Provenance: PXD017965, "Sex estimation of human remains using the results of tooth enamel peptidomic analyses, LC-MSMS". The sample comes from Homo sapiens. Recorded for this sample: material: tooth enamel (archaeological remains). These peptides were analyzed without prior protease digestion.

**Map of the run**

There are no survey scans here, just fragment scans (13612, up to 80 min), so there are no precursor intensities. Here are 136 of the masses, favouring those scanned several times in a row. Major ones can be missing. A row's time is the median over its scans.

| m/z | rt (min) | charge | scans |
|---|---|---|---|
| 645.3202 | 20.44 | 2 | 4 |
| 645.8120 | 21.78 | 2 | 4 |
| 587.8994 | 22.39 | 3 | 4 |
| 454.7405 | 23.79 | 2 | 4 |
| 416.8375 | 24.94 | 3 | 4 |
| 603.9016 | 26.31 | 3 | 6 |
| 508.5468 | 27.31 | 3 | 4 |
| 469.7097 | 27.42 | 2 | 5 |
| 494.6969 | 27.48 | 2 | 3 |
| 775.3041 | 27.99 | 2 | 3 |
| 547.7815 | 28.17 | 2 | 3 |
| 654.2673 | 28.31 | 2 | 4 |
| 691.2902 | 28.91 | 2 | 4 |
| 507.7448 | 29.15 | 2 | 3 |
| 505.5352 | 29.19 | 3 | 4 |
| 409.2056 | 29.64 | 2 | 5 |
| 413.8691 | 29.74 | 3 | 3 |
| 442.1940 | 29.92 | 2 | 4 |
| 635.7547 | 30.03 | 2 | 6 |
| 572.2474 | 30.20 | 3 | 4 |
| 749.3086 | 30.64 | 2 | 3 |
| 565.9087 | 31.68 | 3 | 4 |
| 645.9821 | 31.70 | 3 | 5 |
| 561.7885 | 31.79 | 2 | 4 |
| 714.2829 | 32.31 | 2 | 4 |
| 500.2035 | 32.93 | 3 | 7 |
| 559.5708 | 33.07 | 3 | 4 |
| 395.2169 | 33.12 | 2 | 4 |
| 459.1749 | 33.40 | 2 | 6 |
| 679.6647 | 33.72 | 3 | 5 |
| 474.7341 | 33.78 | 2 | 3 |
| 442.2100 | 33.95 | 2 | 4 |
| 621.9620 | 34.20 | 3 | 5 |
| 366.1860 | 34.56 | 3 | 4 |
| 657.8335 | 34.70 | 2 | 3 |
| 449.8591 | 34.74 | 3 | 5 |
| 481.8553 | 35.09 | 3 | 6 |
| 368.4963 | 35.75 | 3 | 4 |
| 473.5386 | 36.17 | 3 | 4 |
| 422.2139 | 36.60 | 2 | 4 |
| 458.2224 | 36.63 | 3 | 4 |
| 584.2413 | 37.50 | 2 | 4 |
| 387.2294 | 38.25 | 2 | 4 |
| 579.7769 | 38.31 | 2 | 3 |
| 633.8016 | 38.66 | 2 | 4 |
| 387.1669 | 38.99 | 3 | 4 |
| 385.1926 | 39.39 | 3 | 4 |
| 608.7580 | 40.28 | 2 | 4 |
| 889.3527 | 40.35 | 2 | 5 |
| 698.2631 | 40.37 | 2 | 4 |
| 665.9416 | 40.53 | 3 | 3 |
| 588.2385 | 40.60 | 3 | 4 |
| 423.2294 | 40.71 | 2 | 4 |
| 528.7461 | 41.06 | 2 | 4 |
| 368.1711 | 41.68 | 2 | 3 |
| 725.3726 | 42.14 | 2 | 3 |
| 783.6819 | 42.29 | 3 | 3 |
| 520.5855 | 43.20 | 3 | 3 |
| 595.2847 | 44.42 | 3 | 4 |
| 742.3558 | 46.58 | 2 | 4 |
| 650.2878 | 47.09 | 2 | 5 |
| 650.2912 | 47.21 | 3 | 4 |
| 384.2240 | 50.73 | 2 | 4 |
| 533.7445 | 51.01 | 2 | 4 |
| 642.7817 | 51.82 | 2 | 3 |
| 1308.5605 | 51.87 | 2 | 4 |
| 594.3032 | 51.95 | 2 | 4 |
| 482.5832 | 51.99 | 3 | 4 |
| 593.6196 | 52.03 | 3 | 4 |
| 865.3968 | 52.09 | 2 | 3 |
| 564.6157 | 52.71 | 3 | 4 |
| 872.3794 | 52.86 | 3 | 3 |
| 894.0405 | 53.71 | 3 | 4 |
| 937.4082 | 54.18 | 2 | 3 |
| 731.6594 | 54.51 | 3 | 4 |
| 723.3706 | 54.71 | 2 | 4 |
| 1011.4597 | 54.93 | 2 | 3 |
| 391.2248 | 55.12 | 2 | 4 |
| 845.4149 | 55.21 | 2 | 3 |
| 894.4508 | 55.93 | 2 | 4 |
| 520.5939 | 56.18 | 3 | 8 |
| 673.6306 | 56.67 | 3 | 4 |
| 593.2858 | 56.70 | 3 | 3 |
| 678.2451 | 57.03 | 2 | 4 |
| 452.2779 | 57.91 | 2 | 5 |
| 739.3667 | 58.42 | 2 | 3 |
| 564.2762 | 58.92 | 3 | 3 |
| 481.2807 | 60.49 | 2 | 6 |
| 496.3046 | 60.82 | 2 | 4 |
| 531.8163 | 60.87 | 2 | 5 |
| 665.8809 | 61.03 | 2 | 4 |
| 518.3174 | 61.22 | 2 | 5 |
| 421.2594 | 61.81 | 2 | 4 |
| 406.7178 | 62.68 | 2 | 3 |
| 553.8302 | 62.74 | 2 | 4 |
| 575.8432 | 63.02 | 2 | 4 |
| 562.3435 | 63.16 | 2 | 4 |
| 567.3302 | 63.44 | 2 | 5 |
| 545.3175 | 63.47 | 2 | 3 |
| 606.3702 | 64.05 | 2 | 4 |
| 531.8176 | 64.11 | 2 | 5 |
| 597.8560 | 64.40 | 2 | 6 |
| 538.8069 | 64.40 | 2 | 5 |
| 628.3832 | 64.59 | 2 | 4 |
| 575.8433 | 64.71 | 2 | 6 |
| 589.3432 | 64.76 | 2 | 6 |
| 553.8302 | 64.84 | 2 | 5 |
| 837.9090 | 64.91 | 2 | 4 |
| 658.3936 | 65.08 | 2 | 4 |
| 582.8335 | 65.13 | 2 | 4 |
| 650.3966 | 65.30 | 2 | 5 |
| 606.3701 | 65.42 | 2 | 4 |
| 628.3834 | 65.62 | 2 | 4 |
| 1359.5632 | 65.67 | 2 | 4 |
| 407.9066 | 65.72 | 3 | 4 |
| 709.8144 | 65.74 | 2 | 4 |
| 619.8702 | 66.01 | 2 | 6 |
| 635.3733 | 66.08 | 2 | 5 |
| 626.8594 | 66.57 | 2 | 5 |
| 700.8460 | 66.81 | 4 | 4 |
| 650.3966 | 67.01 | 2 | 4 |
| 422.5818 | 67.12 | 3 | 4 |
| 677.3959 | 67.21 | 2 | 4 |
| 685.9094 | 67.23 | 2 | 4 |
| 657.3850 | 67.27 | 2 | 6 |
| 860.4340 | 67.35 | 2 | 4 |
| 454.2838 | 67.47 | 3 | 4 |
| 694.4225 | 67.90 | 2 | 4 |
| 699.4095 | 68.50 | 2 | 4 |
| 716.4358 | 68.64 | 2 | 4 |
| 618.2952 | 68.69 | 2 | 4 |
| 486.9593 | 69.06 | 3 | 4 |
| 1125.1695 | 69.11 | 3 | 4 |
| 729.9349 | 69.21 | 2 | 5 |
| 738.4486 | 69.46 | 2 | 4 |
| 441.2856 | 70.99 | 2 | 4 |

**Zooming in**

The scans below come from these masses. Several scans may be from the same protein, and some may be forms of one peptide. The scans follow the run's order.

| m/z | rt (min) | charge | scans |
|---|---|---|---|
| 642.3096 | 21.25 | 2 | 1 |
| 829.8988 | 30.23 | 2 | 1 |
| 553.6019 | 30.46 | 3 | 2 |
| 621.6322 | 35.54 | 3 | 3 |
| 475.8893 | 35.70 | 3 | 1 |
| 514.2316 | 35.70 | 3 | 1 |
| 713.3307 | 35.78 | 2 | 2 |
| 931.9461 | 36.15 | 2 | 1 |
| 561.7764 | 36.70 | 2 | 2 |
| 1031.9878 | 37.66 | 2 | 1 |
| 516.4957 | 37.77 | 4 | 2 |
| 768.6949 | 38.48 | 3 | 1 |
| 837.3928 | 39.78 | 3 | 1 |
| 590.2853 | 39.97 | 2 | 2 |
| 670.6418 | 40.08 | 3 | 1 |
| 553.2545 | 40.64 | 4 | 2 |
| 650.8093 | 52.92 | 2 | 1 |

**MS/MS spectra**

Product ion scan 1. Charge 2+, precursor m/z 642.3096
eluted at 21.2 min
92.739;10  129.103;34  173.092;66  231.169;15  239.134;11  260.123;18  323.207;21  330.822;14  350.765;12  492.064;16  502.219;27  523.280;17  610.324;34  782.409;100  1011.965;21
Possible peptides:
#1 KEEDPPKAESPG, probability 0.90
Peak labels: 173.09: y2 | 260.12: y3 | 323.21: PPK internal | 502.22: b4 | 610.32: PPKAES internal | 782.41: y8

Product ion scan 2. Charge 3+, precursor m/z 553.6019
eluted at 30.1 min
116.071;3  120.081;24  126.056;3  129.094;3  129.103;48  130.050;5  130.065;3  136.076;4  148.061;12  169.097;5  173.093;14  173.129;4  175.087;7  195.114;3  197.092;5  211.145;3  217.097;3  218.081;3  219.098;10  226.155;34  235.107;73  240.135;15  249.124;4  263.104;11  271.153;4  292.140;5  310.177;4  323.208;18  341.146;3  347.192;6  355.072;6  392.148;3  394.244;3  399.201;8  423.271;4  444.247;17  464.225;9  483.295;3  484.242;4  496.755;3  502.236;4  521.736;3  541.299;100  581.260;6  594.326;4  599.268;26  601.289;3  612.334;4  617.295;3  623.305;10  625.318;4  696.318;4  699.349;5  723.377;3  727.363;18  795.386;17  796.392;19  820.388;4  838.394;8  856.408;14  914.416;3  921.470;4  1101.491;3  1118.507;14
Possible peptides:
#1 DFEKPKEEDPPKAE, probability 0.99
Peak labels: 120.08: immonium F | 130.05: y1-H2O | 148.06: y1 | 195.11: PP internal | 219.10: y2 | 226.16: KP internal | 235.11: a2 | 263.10: b2 | 271.15: y5^2 | 323.21: PPK internal | 347.19: y3 | 392.15: b3 | 394.24: PPKA internal | 444.25: y4 | 483.30: EKPK internal | 484.24: PKEE internal | 502.24: b8^2 | 541.30: y5 | 599.27: PKEED internal | 617.30: b5 | 696.32: PKEEDP internal | 914.42: y8 | 1118.51: b9

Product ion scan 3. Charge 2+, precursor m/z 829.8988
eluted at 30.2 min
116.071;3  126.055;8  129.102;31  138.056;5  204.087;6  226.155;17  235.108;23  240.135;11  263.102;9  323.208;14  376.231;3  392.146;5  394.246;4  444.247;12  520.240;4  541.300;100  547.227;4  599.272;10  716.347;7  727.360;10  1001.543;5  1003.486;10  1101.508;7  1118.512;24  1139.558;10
The same neutral mass as scan 2, in a different charge state and at about the same time. Shared peaks include scan 2's b2, b3, b9, y4 and y5.
Possible peptides:
#1 DFEKPKEEDPPKAE, probability 0.90
Peak labels: 226.16: KP internal | 235.11: a2 | 263.10: b2 | 323.21: PPK internal | 392.15: b3 | 394.25: PPKA internal | 444.25: y4 | 520.24: b4 | 541.30: y5 | 599.27: b5-H2O | 1003.49: b8 | 1118.51: b9 | 1139.56: y10

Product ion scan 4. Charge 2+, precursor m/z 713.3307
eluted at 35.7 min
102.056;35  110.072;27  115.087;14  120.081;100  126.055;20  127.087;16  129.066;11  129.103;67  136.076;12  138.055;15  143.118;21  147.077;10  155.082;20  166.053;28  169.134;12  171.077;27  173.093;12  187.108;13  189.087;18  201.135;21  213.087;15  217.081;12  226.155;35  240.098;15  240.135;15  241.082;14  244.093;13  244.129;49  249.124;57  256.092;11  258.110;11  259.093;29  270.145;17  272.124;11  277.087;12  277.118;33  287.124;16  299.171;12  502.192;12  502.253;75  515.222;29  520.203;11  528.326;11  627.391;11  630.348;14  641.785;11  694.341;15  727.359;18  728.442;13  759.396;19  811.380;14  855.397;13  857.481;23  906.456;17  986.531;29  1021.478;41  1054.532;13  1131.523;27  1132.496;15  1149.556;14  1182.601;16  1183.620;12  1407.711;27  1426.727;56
Possible peptides:
#1 FEQDFEKPKEE, probability 0.99
Peak labels: 102.06: immonium E | 120.08: immonium F | 249.12: a2 | 259.09: y2-H2O | 277.12: b2 | 502.19: b4-H2O | 502.25: y4 | 520.20: b4 | 630.35: y5 | 759.40: y6 | 906.46: y7 | 1021.48: b8 | 1131.52: y9-H2O | 1149.56: b9

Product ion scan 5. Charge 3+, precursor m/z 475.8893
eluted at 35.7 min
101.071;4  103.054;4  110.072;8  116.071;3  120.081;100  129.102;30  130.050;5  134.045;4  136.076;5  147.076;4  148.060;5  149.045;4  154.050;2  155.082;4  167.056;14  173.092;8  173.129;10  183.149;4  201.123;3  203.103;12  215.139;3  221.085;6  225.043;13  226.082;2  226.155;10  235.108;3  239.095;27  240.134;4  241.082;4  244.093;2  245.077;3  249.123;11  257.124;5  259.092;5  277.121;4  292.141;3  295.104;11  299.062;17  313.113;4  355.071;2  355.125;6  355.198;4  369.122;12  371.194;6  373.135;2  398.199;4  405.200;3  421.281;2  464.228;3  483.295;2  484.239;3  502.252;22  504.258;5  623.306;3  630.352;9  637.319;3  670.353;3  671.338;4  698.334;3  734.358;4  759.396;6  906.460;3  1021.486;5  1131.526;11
Same neutral mass as scan 4, in a different charge state and at about the same time. Recurring here: that scan's b2, y4, y5, y6 and y7.
Possible peptides:
#1 FEQDFEKPKEE, probability 0.99
Peak labels: 101.07: immonium Q | 120.08: immonium F | 130.05: y1-H2O | 148.06: y1 | 203.10: y3^2 | 226.16: KP internal | 244.09: QD internal | 249.12: a2 | 259.09: y2-H2O | 277.12: b2 | 355.13: EQD-H2O internal | 355.20: EKP internal | 371.19: y6-H2O^2 | 373.14: EQD internal | 405.20: y3 | 483.30: EKPK internal | 484.24: y4-H2O | 502.25: y4 | 630.35: y5 | 759.40: y6 | 906.46: y7 | 1021.49: y8

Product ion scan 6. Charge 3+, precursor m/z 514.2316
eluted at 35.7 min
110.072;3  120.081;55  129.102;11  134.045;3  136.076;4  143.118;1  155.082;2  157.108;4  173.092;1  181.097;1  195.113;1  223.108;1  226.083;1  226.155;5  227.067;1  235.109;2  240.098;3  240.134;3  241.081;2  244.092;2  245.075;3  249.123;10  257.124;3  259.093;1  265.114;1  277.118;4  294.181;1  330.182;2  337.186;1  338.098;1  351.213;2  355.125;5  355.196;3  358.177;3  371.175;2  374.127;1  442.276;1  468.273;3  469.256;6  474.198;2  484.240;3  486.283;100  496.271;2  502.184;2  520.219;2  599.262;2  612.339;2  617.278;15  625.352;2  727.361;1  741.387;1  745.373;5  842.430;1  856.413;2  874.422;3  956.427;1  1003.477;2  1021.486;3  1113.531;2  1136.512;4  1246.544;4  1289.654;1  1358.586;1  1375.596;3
Against scan 4, the neutral mass is about 115.03 Da heavier. Shared peaks include scan 4's b2. Shifted by that mass: scan 4's y4 to 617.28 (y5 here), y5 to 745.37 (y6 here), y6 to 874.42 (y7 here), y7 to 1021.49 (y8 here).
Possible peptides:
#1 FEQDFEKPKEED, probability 0.99
Peak labels: 120.08: immonium F | 134.05: y1 | 245.08: y2-H2O | 249.12: a2 | 277.12: b2 | 337.19: EKP-H2O internal | 355.20: EKP internal | 484.24: PKEE internal | 599.26: y5-H2O | 617.28: y5 | 727.36: y6-H2O | 745.37: y6 | 856.41: y7-H2O | 874.42: y7 | 1003.48: y8-H2O | 1021.49: y8 | 1136.51: y9 | 1375.60: y11-H2O

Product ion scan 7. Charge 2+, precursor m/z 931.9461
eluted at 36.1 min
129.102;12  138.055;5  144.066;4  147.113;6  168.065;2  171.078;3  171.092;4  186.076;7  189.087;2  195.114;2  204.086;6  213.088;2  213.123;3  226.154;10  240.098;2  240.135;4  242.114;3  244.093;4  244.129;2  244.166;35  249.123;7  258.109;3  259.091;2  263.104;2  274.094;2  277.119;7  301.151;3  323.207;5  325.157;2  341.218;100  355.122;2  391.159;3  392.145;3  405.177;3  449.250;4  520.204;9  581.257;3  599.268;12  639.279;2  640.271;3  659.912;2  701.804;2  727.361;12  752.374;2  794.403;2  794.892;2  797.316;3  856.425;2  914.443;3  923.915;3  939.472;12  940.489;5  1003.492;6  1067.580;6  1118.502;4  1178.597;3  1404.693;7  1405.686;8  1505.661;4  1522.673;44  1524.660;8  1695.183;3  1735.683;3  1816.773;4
Relative to scan 6, the neutral mass is about 322.20 Da heavier. Shared peaks include that scan's b2. Moved by the same mass: scan 6's y5 to 939.47 (y8 here), y6 to 1067.58 (y9 here).
Possible peptides:
#1 FEQDFEKPKEEDPPK, probability 0.99
Peak labels: 129.10: y1-H2O | 147.11: y1 | 195.11: PP internal | 213.09: DP internal | 226.15: y2-H2O | 240.10: EQ-H2O internal | 244.09: QD internal | 244.17: y2 | 249.12: a2 | 258.11: EQ internal | 259.09: EE internal | 263.10: DF internal | 277.12: b2 | 323.21: y3-H2O | 341.22: y3 | 391.16: QDF internal | 392.15: DFE internal | 405.18: b3 | 520.20: b4 | 599.27: PKEED internal | 939.47: y8 | 1067.58: y9 | 1178.60: y10-H2O | 1522.67: b12

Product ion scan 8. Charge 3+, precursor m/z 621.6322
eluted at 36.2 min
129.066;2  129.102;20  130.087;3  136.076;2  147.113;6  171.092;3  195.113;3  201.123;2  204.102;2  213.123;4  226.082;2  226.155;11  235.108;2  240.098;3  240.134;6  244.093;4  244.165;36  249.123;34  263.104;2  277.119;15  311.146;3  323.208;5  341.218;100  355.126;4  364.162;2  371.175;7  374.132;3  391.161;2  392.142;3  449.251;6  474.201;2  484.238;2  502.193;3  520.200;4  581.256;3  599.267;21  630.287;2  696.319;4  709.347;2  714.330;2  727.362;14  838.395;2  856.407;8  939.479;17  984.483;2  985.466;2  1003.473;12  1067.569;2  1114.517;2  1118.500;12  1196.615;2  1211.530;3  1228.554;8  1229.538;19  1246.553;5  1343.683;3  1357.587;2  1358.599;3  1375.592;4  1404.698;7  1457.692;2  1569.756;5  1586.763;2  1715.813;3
The same neutral mass as scan 7, at another charge and at about the same time. The peaks in common include that scan's b2, b4, y1, y2, y3, y8 and y9.
Possible peptides:
#1 FEQDFEKPKEEDPPK, probability 0.99
Peak labels: 129.10: y1-H2O | 130.09: y1-NH3 | 147.11: y1 | 195.11: PP internal | 226.16: y2-H2O | 235.11: DF-CO internal | 244.09: QD internal | 244.17: y2 | 249.12: a2 | 263.10: DF internal | 277.12: b2 | 323.21: y3-H2O | 341.22: y3 | 374.13: DFE-H2O internal | 391.16: QDF internal | 392.14: DFE internal | 484.24: PKEE internal | 502.19: b4-H2O | 520.20: b4 | 599.27: PKEED internal | 696.32: y6-H2O | 714.33: y6 | 939.48: y8 | 1067.57: y9 | 1196.62: y10 | 1343.68: y11 | 1569.76: y13-NH3 | 1586.76: y13 | 1715.81: y14

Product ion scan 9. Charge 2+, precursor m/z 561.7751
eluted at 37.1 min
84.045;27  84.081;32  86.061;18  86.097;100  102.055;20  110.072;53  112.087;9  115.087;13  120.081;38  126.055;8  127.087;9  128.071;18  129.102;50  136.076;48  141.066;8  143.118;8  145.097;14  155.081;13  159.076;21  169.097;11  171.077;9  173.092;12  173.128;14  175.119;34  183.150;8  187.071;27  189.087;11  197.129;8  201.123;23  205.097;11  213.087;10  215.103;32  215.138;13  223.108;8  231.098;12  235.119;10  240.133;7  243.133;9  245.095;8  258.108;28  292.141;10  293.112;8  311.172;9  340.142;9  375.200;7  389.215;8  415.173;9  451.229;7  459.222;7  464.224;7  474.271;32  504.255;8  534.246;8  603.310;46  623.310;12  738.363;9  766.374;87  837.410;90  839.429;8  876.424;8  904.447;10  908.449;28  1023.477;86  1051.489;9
Possible peptides:
#1 VDAAYEVAER, probability 0.99
Peak labels: 84.05: immonium E-H2O | 102.06: immonium E | 112.09: immonium R-NH3 | 136.08: immonium Y | 175.12: y1 | 215.10: b2 | 258.11: DAA internal | 375.20: y3 | 474.27: y4 | 603.31: y5 | 766.37: y6 | 837.41: y7 | 908.45: y8 | 1023.48: y9

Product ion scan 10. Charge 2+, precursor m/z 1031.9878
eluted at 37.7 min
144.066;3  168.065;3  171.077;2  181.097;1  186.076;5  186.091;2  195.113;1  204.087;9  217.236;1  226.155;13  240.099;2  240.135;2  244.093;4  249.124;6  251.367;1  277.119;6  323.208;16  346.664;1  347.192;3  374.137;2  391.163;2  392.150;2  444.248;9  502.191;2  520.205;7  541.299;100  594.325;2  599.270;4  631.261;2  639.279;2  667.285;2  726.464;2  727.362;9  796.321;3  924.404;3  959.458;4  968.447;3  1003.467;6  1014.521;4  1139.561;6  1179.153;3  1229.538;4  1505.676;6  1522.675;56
Relative to scan 7, this peptide measures about 200.08 Da heavier. Recurring here: scan 7's b2, b4 and b12. Moved by the same mass: scan 7's y1 to 347.19 (y3 here), y2 to 444.25 (y4 here), y3 to 541.30 (y5 here), y8 to 1139.56 (y10 here).
Possible peptides:
#1 FEQDFEKPKEEDPPKAE, probability 0.98
Peak labels: 195.11: PP internal | 226.16: KP internal | 244.09: QD internal | 249.12: a2 | 277.12: b2 | 323.21: PPK internal | 347.19: y3 | 391.16: QDF internal | 444.25: y4 | 502.19: b4-H2O | 520.21: b4 | 541.30: y5 | 599.27: PKEED internal | 796.32: b6 | 924.40: b7 | 1003.47: b8-H2O | 1139.56: y10 | 1522.68: b12

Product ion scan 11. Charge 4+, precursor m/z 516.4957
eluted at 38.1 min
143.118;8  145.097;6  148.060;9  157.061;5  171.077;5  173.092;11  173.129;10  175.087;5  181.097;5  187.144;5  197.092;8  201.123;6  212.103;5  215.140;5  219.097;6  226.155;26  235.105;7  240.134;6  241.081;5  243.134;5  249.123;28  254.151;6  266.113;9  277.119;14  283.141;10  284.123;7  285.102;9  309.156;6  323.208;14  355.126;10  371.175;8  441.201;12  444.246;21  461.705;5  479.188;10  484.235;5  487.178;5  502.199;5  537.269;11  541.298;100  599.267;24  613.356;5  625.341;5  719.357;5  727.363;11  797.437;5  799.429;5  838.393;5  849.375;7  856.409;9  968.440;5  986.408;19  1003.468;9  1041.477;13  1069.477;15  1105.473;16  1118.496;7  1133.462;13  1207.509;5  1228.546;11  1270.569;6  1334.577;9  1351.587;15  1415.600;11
The same neutral mass as scan 10, in a different charge state and at about the same time. Shared peaks include scan 10's b2, y4 and y5.
Possible peptides:
#1 FEQDFEKPKEEDPPKAE, probability 0.90
Peak labels: 148.06: y1 | 219.10: y2 | 249.12: a2 | 277.12: b2 | 323.21: PPK internal | 444.25: y4 | 541.30: y5 | 599.27: PKEED internal

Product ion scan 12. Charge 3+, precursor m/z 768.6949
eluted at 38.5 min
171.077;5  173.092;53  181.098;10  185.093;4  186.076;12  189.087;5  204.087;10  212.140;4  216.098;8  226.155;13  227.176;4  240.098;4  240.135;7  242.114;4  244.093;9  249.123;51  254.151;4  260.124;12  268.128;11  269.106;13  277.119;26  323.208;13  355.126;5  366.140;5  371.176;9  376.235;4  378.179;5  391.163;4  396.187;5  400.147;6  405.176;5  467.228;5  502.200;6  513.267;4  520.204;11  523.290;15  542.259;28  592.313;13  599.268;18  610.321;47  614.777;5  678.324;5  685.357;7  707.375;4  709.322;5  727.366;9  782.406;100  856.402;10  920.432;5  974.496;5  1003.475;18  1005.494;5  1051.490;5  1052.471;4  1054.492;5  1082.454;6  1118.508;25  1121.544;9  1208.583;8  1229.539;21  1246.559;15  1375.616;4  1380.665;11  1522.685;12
Compared with scan 10, the neutral mass is about 241.10 Da heavier. The peaks in common include that scan's b2, b4 and b12. Shifted by that mass: scan 10's y4 to 685.36 (y7 here), y5 to 782.41 (y8 here), y10 to 1380.67 (y13 here).
Possible peptides:
#1 FEQDFEKPKEEDPPKAESPG, probability 0.90
Peak labels: 173.09: y2 | 242.11: y3-H2O | 249.12: a2 | 260.12: y3 | 277.12: b2 | 323.21: PPK internal | 391.16: QDF internal | 405.18: b3 | 502.20: b4-H2O | 513.27: PKAES internal | 520.20: b4 | 523.29: PPKAE internal | 599.27: PKEED internal | 610.32: PPKAES internal | 685.36: y7 | 782.41: y8 | 1380.67: y13 | 1522.69: b12

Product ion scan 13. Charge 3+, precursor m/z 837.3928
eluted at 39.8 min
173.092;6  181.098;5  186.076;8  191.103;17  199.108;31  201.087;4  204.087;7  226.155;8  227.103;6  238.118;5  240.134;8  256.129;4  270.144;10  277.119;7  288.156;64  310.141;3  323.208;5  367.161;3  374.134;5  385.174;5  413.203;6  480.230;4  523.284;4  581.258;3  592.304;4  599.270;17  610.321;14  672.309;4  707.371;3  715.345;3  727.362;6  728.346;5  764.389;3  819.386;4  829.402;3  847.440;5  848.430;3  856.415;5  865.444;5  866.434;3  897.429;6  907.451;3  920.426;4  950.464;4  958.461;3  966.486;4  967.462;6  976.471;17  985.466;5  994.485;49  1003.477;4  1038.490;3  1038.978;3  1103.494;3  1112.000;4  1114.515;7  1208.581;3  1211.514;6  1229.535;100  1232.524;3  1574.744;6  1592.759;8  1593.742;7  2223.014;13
Possible peptides:
#1 (-17.03)-QDFEKPKEEDPPKAESPGTEPTA, probability 0.90
Peak labels: 173.09: y2-H2O | 181.10: PT-H2O internal | 191.10: y2 | 199.11: PT internal | 201.09: AE internal | 226.16: KP internal | 227.10: EP internal | 238.12: PGT-H2O internal | 256.13: PGT internal | 270.14: y3-H2O | 277.12: FE internal | 288.16: y3 | 310.14: DPP internal | 323.21: PPK internal | 374.13: b3 | 385.17: AESP internal | 523.28: PPKAE internal | 599.27: PKEED internal | 610.32: PPKAES internal | 672.31: y7 | 856.42: b7 | 967.46: b8-H2O | 985.47: b8 | 1038.49: b19-H2O^2 | 1038.98: b19-NH3^2 | 1103.49: b20-NH3^2 | 1112.00: b20^2 | 1114.52: b9 | 1211.51: b10-H2O | 1229.54: b10 | 2223.01: b20

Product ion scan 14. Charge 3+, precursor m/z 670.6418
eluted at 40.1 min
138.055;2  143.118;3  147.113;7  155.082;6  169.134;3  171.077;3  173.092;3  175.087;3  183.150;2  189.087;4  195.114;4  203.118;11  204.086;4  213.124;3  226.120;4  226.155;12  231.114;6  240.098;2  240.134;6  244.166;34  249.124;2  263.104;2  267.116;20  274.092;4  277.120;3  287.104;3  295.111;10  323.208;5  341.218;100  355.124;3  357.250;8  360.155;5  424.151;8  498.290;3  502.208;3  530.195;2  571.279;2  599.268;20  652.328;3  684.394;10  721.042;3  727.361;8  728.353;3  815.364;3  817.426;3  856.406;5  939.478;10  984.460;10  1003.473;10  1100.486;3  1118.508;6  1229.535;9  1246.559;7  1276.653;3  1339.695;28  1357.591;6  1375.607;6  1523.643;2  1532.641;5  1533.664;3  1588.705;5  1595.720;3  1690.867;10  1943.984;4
Compared with scan 7, the neutral mass is about 147.03 Da heavier. Shared peaks include that scan's y1, y2, y3 and y8. Moved by the same mass: scan 7's b2 to 424.15 (b3 here).
Possible peptides:
#1 M(+15.99)FEQDFEKPKEEDPPK, probability 0.90
Peak labels: 147.11: y1 | 226.16: y2-H2O | 231.11: b2-CH4SO | 244.17: y2 | 267.12: a2 | 295.11: b2 | 323.21: y3-H2O | 341.22: y3 | 360.16: b3-CH4SO | 424.15: b3 | 599.27: PKEED internal | 939.48: y8

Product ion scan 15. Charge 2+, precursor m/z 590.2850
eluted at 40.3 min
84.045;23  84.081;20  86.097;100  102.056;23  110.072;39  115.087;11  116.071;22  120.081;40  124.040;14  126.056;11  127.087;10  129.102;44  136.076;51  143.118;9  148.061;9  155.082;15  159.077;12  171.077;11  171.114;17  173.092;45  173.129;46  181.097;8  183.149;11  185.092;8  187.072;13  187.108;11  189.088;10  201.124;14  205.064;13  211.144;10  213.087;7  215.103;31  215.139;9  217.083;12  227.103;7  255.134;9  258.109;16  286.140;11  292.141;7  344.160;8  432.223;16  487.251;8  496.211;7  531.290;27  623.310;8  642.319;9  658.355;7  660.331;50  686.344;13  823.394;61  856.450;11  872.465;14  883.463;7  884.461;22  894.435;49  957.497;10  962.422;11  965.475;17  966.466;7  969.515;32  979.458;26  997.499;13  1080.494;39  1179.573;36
Relative to scan 9, this peptide measures about 57.02 Da heavier. The peaks in common include scan 9's b2. Moved by the same mass: scan 9's y3 to 432.22 (y4 here), y4 to 531.29 (y5 here), y5 to 660.33 (y6 here), y6 to 823.39 (y7 here), y7 to 894.44 (y8 here).
Possible peptides:
#1 VDAAYEVAERG, probability 0.99
Peak labels: 84.05: immonium E-H2O | 102.06: immonium E | 136.08: immonium Y | 187.11: a2 | 215.10: b2 | 258.11: DAA internal | 286.14: b3 | 344.16: y3-NH3 | 432.22: y4 | 531.29: y5 | 642.32: y6-H2O | 660.33: y6 | 823.39: y7 | 894.44: y8 | 965.48: y9 | 1080.49: y10 | 1179.57: prec

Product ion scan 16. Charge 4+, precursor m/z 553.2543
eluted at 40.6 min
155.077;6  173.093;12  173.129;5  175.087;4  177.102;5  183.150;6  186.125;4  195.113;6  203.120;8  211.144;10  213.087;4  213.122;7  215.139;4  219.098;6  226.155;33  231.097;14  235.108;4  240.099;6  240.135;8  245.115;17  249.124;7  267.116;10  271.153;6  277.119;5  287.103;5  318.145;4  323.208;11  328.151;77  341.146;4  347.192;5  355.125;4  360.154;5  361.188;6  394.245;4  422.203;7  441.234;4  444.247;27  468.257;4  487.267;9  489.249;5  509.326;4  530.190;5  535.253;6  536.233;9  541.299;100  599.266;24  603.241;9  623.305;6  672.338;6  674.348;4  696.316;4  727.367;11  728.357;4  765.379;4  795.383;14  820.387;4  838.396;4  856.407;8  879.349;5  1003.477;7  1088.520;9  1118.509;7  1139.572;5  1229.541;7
Against scan 14, this peptide measures about 200.08 Da heavier. Shifted by that mass: scan 14's y1 to 347.19 (y3 here), y2 to 444.25 (y4 here), y3 to 541.30 (y5 here), y8 to 1139.57 (y10 here).
Possible peptides:
#1 M(+15.99)FEQDFEKPKEEDPPKAE, probability 0.90
Peak labels: 219.10: y2 | 267.12: a2 | 271.15: y5^2 | 323.21: PPK internal | 347.19: y3 | 360.15: b3-CH4SO | 394.25: PPKA internal | 444.25: y4 | 536.23: b8^2 | 541.30: y5 | 599.27: PKEED internal | 603.24: b5-CH4SO | 879.35: b7-CH4SO | 1139.57: y10

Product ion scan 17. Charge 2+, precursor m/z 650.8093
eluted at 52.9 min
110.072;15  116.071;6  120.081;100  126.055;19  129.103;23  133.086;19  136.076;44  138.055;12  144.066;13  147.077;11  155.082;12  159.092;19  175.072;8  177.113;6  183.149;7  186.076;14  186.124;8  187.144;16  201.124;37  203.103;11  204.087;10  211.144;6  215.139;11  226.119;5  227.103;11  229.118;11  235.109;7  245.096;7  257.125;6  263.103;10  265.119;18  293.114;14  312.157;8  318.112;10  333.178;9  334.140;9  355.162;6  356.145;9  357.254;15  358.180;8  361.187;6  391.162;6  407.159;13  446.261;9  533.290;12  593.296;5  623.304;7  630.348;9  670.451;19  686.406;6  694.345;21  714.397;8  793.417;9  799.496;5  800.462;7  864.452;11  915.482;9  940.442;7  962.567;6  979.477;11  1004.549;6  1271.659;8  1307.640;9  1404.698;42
Possible peptides:
#1 SSFDAVTM(+15.99)LGKE, probability 0.99
Peak labels: 120.08: immonium F | 147.08: a2 | 175.07: b2 | 333.18: y3 | 334.14: FDA internal | 446.26: y4 | 593.30: y5 | 630.35: y6-CH4SO | 694.35: y6 | 793.42: y7 | 864.45: y8 | 915.48: y9-CH4SO | 979.48: y9

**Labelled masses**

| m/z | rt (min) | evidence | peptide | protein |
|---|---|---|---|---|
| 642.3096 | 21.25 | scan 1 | KEEDPPKAESPG | ENAM |
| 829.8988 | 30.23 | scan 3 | DFEKPKEEDPPKAE | ENAM |
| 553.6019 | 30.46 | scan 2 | DFEKPKEEDPPKAE | ENAM |
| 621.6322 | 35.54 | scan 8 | FEQDFEKPKEEDPPK | ENAM |
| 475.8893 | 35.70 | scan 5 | FEQDFEKPKEE | ENAM |
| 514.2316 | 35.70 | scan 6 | FEQDFEKPKEED | ENAM |
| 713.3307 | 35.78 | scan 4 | FEQDFEKPKEE | ENAM |
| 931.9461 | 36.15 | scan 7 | FEQDFEKPKEEDPPK | ENAM |
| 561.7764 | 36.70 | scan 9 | VDAAYEVAER | MMP20 |
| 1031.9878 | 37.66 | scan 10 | FEQDFEKPKEEDPPKAE | ENAM |
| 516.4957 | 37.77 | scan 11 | FEQDFEKPKEEDPPKAE | ENAM |
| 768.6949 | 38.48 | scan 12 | FEQDFEKPKEEDPPKAESPG | ENAM |
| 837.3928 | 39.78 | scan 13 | (-17.03)-QDFEKPKEEDPPKAESPGTEPTA | ENAM |
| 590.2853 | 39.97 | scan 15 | VDAAYEVAERG | MMP20 |
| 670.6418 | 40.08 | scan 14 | M(+15.99)FEQDFEKPKEEDPPK | ENAM |
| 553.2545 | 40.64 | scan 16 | M(+15.99)FEQDFEKPKEEDPPKAE | ENAM |
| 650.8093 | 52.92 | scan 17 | SSFDAVTM(+15.99)LGKE | MMP20 |

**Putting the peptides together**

- Scans 1, 2, 3, 4, 5, 6, 7, 8, 10, 11, 12, 13, 14 and 16: 10 peptides of Enamelin (ENAM, Q9NRM1). These scans cover residues 219-244 of its 1142 residues.
- Scans 9, 15 and 17: 3 peptides of Matrix metalloproteinase-20 (MMP20, O60882). These scans cover residues 300-311 and 347-357 of its 483 residues.